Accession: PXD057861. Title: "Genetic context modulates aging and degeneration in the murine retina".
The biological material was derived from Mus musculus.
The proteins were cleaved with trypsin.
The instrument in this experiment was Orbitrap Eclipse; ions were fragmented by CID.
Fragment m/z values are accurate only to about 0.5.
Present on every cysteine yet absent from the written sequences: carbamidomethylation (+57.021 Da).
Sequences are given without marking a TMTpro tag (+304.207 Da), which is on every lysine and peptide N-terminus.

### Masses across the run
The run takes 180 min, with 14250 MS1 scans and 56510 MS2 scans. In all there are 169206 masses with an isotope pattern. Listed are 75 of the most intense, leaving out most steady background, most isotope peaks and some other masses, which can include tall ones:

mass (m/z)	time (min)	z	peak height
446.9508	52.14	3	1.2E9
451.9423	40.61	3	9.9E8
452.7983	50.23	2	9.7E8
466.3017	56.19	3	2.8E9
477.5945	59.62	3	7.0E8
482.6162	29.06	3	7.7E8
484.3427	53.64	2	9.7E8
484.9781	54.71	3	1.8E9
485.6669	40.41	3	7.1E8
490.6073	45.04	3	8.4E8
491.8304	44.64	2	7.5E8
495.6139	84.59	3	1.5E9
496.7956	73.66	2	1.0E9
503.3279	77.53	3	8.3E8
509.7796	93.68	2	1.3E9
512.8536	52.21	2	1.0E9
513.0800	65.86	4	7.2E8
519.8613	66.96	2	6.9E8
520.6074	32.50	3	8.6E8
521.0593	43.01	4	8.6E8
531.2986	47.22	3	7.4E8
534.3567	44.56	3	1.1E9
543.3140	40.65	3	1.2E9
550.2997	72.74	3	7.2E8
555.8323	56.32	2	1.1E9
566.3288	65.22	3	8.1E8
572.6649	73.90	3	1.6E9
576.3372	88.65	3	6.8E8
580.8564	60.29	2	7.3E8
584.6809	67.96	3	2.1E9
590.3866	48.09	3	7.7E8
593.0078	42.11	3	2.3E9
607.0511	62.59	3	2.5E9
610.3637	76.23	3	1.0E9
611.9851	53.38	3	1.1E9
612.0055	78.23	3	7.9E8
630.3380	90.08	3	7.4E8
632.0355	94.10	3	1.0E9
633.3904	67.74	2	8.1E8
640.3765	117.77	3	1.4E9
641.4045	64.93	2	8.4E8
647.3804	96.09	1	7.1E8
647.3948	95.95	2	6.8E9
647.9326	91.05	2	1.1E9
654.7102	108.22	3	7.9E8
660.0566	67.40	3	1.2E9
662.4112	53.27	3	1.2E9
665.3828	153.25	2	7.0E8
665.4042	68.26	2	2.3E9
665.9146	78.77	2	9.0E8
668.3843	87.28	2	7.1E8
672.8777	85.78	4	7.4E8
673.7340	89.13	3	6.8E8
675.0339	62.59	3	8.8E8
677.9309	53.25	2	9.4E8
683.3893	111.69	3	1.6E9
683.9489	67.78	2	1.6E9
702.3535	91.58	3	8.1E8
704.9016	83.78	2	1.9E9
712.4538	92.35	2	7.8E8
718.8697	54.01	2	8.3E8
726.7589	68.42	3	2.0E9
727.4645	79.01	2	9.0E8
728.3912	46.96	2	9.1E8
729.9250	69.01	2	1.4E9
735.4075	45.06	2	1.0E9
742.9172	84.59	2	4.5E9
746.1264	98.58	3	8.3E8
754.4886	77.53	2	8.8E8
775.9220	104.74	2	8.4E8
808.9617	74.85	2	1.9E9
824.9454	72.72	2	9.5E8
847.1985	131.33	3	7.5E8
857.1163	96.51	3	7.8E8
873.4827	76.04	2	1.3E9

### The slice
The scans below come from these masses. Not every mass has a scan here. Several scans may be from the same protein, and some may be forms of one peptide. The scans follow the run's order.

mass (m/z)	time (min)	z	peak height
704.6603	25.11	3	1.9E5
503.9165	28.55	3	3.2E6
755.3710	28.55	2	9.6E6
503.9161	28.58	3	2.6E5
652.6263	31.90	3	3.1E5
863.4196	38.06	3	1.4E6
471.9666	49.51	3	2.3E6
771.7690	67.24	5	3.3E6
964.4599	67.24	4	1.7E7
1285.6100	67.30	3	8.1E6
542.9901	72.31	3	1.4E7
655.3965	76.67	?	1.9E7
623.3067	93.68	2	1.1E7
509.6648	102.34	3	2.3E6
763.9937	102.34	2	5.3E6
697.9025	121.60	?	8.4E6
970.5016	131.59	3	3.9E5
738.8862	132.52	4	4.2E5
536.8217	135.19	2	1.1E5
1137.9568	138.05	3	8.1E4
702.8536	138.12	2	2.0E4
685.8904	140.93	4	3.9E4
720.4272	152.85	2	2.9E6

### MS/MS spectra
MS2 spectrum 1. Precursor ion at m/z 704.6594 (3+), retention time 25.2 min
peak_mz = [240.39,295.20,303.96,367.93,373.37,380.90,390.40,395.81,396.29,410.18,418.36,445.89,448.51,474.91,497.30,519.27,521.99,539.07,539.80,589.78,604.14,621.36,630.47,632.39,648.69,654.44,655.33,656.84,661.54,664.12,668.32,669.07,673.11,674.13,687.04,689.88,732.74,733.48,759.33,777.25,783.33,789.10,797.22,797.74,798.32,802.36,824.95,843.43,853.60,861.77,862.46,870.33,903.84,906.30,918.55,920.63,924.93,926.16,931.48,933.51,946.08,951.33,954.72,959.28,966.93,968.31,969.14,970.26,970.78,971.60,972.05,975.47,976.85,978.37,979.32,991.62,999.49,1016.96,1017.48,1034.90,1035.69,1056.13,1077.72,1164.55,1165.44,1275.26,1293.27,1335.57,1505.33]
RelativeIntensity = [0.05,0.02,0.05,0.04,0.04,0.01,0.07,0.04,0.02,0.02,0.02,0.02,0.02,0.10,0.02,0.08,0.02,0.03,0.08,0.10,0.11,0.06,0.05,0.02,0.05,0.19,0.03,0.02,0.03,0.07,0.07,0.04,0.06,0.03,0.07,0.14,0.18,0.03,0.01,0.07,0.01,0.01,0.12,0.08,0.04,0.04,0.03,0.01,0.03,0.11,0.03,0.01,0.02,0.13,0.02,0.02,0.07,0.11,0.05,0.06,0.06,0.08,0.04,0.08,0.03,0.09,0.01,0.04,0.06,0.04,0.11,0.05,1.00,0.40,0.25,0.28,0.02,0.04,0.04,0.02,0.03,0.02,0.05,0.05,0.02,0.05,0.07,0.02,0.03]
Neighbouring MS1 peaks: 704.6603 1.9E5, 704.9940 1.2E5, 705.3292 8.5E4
Peptide call: RAGTEEEEEEEEQSR
Estimated probability: 99%
Labelled peaks: b10++ (732.74), y7 (906.30), b11++ (797.22), b12++ (861.77), b13++ (926.16), b8++ (604.14), b6++ (474.91), y4 (519.27), y3 (390.40), b9++ (668.32), y6 (777.25), b6-NH3 (931.48), b7 (1077.72), y9 (1164.55), b5-NH3 (802.36), b3++ (295.20), b9 (1335.57), y9 isotope (1165.44)

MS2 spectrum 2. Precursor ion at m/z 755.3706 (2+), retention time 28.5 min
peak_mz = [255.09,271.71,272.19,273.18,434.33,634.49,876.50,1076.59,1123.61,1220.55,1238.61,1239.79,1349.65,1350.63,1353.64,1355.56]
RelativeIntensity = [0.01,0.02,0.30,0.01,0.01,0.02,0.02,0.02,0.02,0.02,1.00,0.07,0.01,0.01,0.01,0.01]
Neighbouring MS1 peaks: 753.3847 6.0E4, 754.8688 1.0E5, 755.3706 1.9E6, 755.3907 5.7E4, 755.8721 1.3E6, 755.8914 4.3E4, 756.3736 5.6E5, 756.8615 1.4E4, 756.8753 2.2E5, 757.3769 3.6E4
Peptide call: EAEGTTTEDPR
Estimated probability: 90%
Labelled peaks: b9 (1238.61), y2 (272.19), b9 isotope (1239.79), b9-H2O (1220.55), b3 (634.49), b8 (1123.61), y10 (1076.59), b1 (434.33)

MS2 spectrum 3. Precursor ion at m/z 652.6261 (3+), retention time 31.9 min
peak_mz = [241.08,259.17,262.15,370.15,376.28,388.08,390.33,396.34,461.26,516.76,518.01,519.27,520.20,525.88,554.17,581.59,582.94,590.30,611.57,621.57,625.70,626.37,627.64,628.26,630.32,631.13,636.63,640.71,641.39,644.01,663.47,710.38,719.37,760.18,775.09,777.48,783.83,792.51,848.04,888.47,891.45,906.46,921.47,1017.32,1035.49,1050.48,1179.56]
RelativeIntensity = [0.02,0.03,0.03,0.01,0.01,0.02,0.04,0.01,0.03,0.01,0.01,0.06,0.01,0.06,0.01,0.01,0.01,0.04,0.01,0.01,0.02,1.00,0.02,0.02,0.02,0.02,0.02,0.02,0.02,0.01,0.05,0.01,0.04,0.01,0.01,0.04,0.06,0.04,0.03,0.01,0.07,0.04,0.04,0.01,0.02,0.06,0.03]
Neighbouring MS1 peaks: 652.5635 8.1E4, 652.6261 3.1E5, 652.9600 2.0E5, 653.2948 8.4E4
Compared with scan 1, this peptide measures about 156.10 Da lighter. The peaks in common include scan 1's y3, y4, y6 and y7. Moved by the same mass, divided by the ion's charge: that scan's b7 to 921.47 (b6 here), b8++ to 525.88 (b7++ here), b9 to 1179.56 (b8 here), b9++ to 590.30 (b8++ here), b11++ to 719.37 (b10++ here).
Peptide call: AGTEEEEEEEEQSR
Estimated probability: 99%
Labelled peaks: b13++ (891.45), b7 (1050.48), y4 (519.27), b11++ (783.83), b7++ (525.88), b4 (663.47), b6 (921.47), b5 (792.51), y3 (390.33), b10++ (719.37), b8++ (590.30), y7 (906.46), y6 (777.48), b8 (1179.56), y2 (262.15), b12++ (848.04), y8 (1035.49), y4 isotope (520.20)

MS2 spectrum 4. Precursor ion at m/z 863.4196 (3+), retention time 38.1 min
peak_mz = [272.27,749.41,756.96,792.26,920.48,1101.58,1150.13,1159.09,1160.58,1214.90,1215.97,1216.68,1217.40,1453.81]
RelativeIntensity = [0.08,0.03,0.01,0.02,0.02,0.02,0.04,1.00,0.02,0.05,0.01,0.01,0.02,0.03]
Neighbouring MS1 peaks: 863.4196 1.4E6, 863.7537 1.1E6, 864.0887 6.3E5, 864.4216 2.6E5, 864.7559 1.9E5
Peptide call: EEADN(deam)SKEAEGTTTEDPR
Estimated probability: 85%
Labelled peaks: b16++ (1159.09), y2 (272.27), b16-H2O++ (1150.13), b4 (749.41), b9++ (792.26)

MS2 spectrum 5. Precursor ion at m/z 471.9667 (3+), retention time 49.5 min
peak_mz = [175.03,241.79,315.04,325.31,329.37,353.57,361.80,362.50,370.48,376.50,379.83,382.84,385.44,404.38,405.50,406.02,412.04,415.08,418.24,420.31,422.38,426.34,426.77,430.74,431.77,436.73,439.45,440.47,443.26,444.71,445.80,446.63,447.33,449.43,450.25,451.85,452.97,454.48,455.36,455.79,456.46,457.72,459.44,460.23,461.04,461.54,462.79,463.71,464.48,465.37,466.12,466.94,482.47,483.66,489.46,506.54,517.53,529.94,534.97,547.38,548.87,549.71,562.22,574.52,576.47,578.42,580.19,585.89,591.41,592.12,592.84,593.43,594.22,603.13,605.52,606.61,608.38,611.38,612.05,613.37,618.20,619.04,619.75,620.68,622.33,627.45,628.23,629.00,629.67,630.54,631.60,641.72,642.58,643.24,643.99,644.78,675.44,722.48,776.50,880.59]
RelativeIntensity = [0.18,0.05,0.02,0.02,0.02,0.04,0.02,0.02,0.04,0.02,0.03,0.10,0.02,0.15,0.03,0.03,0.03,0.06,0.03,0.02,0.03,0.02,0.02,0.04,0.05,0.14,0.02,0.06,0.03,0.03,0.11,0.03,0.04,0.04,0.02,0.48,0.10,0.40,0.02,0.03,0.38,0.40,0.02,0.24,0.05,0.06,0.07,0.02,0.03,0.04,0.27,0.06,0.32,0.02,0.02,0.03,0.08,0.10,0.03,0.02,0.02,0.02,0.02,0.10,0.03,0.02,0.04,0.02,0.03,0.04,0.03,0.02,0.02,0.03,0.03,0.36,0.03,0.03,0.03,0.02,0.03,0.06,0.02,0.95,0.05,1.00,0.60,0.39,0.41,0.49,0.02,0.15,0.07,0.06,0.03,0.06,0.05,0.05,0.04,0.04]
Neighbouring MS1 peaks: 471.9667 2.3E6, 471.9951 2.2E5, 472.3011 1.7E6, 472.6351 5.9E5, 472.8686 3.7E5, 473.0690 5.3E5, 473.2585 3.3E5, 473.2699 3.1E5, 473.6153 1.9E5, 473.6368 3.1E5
Peptide call: VIGTTRPPLR
Estimated probability: 99%
Labelled peaks: b9++ (620.68), y4 (482.47), prec-H2O+++ (466.12), y1 (175.03), b1 (404.38), b3 (574.52), b2 (517.53), b5 (776.50), b1 isotope (405.50), y3 (385.44), y4 isotope (483.66)

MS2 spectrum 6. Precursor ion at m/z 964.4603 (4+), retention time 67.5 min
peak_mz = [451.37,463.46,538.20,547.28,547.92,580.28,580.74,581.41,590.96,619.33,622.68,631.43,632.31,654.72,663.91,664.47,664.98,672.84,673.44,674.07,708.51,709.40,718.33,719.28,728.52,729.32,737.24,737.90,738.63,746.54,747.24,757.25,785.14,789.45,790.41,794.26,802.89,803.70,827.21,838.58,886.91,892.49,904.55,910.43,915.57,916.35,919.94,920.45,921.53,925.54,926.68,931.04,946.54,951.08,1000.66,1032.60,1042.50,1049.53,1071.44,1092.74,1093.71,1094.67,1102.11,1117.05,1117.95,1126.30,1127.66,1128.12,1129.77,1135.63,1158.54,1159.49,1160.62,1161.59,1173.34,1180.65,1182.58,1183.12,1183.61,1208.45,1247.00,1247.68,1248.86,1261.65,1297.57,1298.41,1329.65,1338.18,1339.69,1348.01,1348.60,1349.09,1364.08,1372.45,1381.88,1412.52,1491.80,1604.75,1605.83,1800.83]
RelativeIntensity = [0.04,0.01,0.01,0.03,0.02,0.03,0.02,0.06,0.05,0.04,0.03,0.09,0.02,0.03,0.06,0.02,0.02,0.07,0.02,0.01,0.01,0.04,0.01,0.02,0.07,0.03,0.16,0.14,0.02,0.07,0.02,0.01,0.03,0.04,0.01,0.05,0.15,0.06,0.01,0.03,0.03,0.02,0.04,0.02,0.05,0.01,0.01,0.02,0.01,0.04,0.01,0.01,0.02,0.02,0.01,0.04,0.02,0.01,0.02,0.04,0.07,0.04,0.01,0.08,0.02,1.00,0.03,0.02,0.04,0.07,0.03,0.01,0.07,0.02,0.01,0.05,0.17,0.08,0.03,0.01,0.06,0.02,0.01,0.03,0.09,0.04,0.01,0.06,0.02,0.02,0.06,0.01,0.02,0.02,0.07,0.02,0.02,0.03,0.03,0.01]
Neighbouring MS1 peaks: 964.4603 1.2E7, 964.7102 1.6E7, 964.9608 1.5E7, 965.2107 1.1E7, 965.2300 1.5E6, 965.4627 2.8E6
Peptide call: QADVADQQTTELPAEN(deam)GETENQSPASEEEK
Estimated probability: 90%
Alternative assignments: QADVADQQTTELPAENGETEN(deam)QSPASEEEK (5%)
These differ only in where the modification sits.
Labelled peaks for the first candidate: y18++ (1126.30), y19++ (1182.58), b12++ (802.89), y21++ (1297.57), b9++ (631.43), y18-H2O++ (1117.05), b23++ (1381.88), y7 (1093.71), b8 (1160.62), b22++ (1338.18), y8++ (590.96), y8 (1180.65), y1 (451.37), y3 (709.40), b6 (904.55), y5 (925.54), b7 (1032.60), b5 (789.45), b3 (619.33), y7 isotope (1094.67), y4 (838.58), b9 (1261.65), b12 (1604.75), b12 isotope (1605.83), y2 (580.28), b8 isotope (1161.59), y5 isotope (926.68), b5 isotope (790.41)

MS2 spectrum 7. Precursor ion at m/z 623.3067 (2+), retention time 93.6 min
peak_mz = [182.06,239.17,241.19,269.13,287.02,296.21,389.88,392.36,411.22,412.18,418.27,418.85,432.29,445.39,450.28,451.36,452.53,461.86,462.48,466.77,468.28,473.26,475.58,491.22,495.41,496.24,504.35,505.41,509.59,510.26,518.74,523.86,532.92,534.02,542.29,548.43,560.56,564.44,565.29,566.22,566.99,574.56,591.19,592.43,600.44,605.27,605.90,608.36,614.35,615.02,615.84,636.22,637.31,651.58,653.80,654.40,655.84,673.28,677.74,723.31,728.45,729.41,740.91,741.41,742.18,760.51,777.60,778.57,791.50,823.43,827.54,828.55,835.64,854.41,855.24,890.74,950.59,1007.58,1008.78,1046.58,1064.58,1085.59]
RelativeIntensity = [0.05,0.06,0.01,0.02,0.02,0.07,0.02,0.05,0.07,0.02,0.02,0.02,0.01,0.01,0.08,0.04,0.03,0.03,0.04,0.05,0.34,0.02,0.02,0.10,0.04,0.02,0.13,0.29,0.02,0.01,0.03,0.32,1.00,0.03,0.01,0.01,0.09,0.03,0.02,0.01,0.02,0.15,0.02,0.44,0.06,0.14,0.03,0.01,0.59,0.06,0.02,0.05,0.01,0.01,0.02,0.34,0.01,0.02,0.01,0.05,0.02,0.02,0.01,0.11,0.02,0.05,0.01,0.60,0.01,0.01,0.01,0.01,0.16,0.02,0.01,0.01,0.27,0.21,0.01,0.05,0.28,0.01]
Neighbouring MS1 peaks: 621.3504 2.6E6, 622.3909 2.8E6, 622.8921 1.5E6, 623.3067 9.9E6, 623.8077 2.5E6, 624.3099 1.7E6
Peptide call: SLSWGDGGY
Estimated probability: 99%
Labelled peaks: b4 (778.57), prec-H2O++ (614.35), b3 (592.43), y5 (468.28), y6 (654.40), b2 (505.41), b8 (1064.58), b6 (950.59), b7 (1007.58), b5 (835.64), b3-H2O (574.56), y7 (741.41), y5-H2O (450.28), y3 (296.21), y4 (411.22), y2 (239.17), b1 (392.36), b8-H2O (1046.58), y1 (182.06), b4-H2O (760.51), y7-H2O (723.31), a3 (564.44), y8 (854.41), y4 isotope (412.18), y8 isotope (855.24), b7 isotope (1008.78)

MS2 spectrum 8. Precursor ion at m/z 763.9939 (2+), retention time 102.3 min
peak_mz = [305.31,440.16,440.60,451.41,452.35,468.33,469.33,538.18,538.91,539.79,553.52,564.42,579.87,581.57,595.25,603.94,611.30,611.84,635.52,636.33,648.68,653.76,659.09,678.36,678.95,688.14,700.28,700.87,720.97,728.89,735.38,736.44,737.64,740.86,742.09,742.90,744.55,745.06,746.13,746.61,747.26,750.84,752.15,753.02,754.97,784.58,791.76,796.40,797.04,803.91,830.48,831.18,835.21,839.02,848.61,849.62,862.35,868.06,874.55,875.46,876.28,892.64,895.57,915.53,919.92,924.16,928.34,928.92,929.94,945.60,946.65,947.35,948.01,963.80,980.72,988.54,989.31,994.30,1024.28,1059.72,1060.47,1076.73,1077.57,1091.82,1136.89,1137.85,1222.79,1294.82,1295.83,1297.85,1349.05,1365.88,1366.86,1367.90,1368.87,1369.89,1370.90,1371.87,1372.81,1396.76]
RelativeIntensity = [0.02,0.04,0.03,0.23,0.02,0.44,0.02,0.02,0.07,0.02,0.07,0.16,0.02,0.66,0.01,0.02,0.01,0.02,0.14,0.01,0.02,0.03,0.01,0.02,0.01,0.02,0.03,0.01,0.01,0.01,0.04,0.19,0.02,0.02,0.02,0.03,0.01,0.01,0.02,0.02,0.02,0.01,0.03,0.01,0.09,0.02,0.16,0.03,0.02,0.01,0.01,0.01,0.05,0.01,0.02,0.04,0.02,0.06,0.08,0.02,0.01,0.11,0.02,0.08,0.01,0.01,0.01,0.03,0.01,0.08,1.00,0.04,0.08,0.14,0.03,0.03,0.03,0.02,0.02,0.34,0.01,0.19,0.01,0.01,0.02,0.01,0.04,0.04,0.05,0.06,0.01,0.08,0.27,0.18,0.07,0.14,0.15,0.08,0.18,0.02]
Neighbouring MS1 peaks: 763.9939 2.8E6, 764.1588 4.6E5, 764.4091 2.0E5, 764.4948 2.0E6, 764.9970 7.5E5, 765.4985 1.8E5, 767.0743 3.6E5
Peptide call: YLPLTALK
Estimated probability: 99%
Labelled peaks: y6 (946.65), b2 (581.57), b1 (468.33), y7 (1059.72), y1 (451.41), y4 (736.44), b7 (1076.73), y2 (564.42), b4 (791.76), y3 (635.52), b6 (963.80), b5 (892.64), prec-H2O++ (754.97), b5-H2O (874.55), b6-H2O (945.60), a2 (553.52), y5 (849.62), b3 (678.36), b1 isotope (469.33), y4 isotope (737.64), b5-H2O isotope (875.46), y1 isotope (452.35), b7 isotope (1077.57), y3 isotope (636.33)

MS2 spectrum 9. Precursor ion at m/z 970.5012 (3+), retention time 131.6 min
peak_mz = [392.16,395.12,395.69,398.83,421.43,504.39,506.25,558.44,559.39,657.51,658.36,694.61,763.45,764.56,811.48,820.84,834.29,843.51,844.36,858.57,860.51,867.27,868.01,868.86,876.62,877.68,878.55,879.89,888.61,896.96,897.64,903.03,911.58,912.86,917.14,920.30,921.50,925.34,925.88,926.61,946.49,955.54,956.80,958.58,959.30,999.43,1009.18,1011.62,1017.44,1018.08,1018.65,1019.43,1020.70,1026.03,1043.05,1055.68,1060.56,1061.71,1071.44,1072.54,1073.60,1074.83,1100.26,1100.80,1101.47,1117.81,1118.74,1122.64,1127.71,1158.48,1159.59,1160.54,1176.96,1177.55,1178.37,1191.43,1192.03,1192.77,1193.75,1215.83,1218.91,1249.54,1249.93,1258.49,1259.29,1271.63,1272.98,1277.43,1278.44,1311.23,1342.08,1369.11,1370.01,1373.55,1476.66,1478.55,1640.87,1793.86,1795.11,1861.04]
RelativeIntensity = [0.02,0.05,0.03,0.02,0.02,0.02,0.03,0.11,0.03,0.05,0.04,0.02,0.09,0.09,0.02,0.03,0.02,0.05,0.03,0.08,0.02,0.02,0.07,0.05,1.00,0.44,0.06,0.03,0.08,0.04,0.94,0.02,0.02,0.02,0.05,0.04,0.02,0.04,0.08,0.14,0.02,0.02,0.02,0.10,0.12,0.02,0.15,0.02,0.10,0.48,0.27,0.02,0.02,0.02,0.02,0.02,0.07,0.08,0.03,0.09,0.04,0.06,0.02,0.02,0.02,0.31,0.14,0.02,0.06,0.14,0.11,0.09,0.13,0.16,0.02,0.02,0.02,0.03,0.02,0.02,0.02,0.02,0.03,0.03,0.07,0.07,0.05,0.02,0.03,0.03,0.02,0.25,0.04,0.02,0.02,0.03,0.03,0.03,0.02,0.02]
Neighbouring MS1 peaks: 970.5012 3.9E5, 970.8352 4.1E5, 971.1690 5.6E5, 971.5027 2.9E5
Peptide call: SLEELPSGPPPETLSLDWVYGYR
Estimated probability: 99%
Labelled peaks: b5 or b14++ (876.62), b8 (1117.81), b8 isotope (1118.74), y9 (1158.48), b19++ (1176.96), y9 isotope (1159.59), y4 (558.44), y18++ (1017.44), y7 (958.58), b4 (763.45), y16++ (925.88), b5-H2O (858.57), y10 (1271.63), b7 (1060.56), y5 (657.51), y3 (395.12), y6 (843.51), y15++ (896.96), b15++ (920.30), b20++ (1258.49), y4 isotope (559.39)

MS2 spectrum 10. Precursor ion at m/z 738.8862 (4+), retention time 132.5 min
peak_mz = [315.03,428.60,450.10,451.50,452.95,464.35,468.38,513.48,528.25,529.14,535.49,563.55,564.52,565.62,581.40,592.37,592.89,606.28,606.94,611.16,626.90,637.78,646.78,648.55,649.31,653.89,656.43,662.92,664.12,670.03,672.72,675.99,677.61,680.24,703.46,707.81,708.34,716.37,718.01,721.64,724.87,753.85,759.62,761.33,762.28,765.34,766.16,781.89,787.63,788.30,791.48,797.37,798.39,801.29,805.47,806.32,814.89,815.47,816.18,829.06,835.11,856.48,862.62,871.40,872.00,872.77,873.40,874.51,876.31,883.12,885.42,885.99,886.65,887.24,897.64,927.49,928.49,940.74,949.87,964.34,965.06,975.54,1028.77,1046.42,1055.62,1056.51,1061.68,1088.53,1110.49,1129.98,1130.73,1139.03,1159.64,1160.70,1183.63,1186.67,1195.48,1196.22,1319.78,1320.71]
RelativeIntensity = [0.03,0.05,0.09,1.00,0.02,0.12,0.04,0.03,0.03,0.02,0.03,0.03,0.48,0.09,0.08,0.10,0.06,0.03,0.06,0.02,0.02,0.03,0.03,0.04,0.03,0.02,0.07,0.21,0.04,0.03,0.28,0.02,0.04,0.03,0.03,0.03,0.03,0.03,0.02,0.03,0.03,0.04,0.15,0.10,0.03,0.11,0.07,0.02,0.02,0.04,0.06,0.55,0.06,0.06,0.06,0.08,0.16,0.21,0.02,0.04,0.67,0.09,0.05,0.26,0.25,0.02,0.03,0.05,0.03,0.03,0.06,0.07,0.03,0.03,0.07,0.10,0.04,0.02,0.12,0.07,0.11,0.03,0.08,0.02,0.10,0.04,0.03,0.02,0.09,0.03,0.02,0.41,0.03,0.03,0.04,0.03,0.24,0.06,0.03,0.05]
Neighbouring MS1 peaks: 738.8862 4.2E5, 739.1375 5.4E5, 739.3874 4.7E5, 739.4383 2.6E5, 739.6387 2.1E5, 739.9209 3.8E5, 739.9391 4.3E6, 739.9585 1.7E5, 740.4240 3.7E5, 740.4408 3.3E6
Peptide call: YLCDAQQCADVIWQYGLLK
Estimated probability: 99%
Labelled peaks: y1 (451.50), y2 (564.52), b12++ (871.40), b17++ (1195.48), y8++ (662.92), b11++ (814.89), y13++ (949.87), b5++ (464.35), b10++ (765.34), b6 (1055.62), b5 (927.49), b7++ (592.37), b4 (856.48), y2 isotope (565.62), b15++ (1110.49), b2 (581.40), b14++ (1028.77), y5 (897.64), b5 isotope (928.49), y3 (677.61), b7 (1183.63), b6 isotope (1056.51), b1 (468.38)

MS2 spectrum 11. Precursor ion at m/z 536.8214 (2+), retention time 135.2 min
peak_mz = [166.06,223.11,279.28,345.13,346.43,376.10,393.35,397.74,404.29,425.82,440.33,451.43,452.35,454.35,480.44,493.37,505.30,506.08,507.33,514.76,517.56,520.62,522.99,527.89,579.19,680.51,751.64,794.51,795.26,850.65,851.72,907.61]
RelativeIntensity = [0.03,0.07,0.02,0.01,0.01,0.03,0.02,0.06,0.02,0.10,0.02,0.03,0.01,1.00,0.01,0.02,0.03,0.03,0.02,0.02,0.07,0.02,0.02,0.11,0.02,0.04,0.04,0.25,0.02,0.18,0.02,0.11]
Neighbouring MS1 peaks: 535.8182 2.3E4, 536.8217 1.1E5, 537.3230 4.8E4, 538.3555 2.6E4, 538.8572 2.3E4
Peptide call: unidentified

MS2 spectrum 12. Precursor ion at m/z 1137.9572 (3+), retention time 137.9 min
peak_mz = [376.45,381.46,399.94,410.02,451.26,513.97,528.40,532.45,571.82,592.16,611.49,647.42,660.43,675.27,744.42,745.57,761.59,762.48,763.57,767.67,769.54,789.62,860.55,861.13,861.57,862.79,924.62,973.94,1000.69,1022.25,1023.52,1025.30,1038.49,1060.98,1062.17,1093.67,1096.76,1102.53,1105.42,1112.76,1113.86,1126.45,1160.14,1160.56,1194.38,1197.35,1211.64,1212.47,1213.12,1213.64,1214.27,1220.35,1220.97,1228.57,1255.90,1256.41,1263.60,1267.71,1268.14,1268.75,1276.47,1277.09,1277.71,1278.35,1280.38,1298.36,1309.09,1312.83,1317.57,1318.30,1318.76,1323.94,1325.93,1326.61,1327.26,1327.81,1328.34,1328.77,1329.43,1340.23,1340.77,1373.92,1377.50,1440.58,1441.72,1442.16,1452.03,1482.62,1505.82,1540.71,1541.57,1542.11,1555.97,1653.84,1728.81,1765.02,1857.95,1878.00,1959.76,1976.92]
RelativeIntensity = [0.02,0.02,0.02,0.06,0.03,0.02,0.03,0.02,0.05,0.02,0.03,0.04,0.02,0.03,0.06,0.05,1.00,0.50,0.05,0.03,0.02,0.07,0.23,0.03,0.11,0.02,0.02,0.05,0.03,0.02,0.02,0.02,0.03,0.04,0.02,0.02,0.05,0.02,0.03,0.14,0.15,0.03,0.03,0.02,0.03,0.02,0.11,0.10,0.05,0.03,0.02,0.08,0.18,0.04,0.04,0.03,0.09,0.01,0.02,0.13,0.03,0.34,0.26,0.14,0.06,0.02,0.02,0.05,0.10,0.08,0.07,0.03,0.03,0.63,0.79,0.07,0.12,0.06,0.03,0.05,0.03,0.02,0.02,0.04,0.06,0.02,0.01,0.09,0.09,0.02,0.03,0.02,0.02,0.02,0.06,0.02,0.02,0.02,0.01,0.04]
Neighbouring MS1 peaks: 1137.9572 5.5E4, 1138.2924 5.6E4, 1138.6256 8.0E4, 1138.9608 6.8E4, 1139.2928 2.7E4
Peptide call: QLENPLIVQLCDQWDNPALVPNVK
Estimated probability: 99%
Labelled peaks: y4 (761.59), b20++ (1326.61), y4 isotope (762.48), b19++ (1277.09), y5 (860.55), b7 (1112.76), b20-H2O++ (1317.57), y19++ (1263.60), b18++ (1220.35), b4 (789.62), y9 (1255.90), b2-H2O (528.40), y1 (451.26), y4++ (381.46)

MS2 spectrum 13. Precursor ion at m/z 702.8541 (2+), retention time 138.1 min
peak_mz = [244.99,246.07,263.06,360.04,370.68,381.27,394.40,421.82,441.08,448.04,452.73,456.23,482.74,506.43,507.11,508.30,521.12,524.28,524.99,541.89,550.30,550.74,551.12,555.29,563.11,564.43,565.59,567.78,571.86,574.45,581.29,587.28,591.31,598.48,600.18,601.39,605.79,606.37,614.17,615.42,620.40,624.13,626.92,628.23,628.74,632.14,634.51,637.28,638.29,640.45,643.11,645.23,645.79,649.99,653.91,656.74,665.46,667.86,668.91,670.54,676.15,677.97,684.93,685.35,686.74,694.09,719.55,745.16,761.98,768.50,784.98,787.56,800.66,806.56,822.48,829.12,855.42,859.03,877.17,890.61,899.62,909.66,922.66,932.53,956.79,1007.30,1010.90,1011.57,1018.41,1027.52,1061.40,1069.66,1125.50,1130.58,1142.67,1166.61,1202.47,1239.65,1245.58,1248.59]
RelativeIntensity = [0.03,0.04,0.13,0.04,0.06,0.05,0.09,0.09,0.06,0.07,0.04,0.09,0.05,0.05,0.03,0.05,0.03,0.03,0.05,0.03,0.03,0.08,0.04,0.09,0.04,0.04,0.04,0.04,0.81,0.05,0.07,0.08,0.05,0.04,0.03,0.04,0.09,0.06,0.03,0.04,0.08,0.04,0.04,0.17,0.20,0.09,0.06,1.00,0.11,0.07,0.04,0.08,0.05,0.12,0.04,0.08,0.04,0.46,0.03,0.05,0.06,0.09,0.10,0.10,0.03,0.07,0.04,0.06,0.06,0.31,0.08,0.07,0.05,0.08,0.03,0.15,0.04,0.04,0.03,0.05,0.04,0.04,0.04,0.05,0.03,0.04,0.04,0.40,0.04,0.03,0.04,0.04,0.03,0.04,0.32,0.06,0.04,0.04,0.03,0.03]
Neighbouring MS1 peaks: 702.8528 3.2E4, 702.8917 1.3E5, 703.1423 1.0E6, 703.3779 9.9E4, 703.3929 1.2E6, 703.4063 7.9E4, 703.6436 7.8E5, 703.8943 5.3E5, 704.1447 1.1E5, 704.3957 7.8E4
Peptide call: MNAFSGVMML
Estimated probability: 95%
Labelled peaks: y6 (637.28), b7 (1011.57), b8 (1142.67), b4 (768.50), y2 (263.06), y6 isotope (638.29), y3 (394.40)

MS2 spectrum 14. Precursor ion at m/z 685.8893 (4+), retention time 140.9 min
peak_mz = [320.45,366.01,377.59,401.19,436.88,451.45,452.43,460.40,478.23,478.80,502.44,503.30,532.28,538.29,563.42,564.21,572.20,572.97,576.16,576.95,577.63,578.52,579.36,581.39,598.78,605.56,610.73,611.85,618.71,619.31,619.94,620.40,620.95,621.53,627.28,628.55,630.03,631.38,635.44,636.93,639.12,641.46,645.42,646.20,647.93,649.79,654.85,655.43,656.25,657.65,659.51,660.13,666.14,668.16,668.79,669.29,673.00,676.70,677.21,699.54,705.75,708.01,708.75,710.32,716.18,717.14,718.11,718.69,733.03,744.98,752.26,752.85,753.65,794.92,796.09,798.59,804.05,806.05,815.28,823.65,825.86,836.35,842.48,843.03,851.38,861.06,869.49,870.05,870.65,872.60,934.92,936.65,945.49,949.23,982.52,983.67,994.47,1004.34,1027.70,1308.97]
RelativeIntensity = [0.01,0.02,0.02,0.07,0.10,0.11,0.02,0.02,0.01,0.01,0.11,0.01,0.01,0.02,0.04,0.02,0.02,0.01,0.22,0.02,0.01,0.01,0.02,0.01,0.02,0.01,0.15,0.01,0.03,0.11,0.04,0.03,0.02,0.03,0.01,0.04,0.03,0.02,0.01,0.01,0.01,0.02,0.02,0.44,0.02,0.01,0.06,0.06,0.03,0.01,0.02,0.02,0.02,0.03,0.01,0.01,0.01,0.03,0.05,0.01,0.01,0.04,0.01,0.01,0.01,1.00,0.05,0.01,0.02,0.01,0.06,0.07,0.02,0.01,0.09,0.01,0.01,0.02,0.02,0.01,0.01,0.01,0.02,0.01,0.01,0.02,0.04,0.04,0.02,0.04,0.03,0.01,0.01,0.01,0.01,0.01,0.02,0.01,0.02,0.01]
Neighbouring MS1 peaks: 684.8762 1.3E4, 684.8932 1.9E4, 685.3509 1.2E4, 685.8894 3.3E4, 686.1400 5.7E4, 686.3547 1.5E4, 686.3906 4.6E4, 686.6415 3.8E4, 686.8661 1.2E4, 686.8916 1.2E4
Peptide call: INVVAAMFSAPPFPAAVSSQK
Estimated probability: 99%
Labelled peaks: y11++ (717.14), b10-H2O++ (646.20), b8++ (576.16), y1 (451.45), b7++ (502.44), b9++ (619.31), b6++ (436.88), y13++ (796.09), b10++ (654.85), b6 (872.60), y14++ (869.49), y15++ (934.92), y2 (579.36), y1 isotope (452.43)

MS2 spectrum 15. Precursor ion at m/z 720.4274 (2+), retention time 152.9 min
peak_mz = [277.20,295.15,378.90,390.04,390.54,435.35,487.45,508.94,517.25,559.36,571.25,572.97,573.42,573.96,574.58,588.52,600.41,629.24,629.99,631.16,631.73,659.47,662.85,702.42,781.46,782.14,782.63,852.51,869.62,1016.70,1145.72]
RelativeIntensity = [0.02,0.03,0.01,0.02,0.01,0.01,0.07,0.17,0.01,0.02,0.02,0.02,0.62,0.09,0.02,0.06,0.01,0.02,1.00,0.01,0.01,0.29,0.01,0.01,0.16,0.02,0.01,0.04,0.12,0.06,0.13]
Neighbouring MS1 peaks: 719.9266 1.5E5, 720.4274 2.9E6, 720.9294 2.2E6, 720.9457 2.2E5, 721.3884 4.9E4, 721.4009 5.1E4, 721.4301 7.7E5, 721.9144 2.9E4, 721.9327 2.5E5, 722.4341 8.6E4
Peptide call: LVAAPLFELY
Estimated probability: 99%
Labelled peaks: b4 (659.47), y6 (781.46), b8 (1145.72), b6 (869.62), b3 (588.52), b7 (1016.70), y7 (852.51), y2 (295.15), y4 (571.25), y2-H2O (277.20)

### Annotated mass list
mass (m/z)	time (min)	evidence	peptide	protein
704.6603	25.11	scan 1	RAGTEEEEEEEEQSR	Psmg1
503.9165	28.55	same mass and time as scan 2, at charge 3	EAEGTTTEDPR	Mgarp
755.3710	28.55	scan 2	EAEGTTTEDPR	Mgarp
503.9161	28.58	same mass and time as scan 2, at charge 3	EAEGTTTEDPR	Mgarp
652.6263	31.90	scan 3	AGTEEEEEEEEQSR	Psmg1
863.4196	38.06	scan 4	EEADN(deam)SKEAEGTTTEDPR	Mgarp
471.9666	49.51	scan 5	VIGTTRPPLR	Rdh8
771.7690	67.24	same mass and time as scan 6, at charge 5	QADVADQQTTELPAEN(deam)GETENQSPASEEEK (site uncertain)	Hmgn1
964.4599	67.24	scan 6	QADVADQQTTELPAEN(deam)GETENQSPASEEEK (site uncertain)	Hmgn1
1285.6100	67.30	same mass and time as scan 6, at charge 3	QADVADQQTTELPAEN(deam)GETENQSPASEEEK (site uncertain)	Hmgn1
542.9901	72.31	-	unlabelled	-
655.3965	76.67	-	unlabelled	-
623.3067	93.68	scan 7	SLSWGDGGY	Grifin
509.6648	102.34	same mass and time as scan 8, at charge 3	YLPLTALK	Rdh8
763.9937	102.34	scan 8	YLPLTALK	Rdh8
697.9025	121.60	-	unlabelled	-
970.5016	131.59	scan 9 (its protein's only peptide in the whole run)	SLEELPSGPPPETLSLDWVYGYR	Eml3 (rests on one peptide)
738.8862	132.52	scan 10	YLCDAQQCADVIWQYGLLK	Lancl1
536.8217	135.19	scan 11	unlabelled	-
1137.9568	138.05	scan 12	QLENPLIVQLCDQWDNPALVPNVK	Smchd1
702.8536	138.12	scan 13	MNAFSGVMML	Echdc1
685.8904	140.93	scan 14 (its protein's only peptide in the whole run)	INVVAAMFSAPPFPAAVSSQK	Psd (rests on one peptide)
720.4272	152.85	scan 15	LVAAPLFELY	Nudt21

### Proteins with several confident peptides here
- Scans 1 and 3: 2 peptides of Proteasome assembly chaperone 1 (Psmg1, Q9JK23). These scans cover residues 15-29 of its 289 residues.
- Scans 2 and 4: 2 peptides of Protein MGARP (Mgarp, Q8VI64). These scans cover residues 225-242 of its 283 residues.
- Scans 5 and 8: 2 peptides of Retinol dehydrogenase (Rdh8, D3Z6W3). These scans cover residues 246-255 and 262-269 of its 317 residues.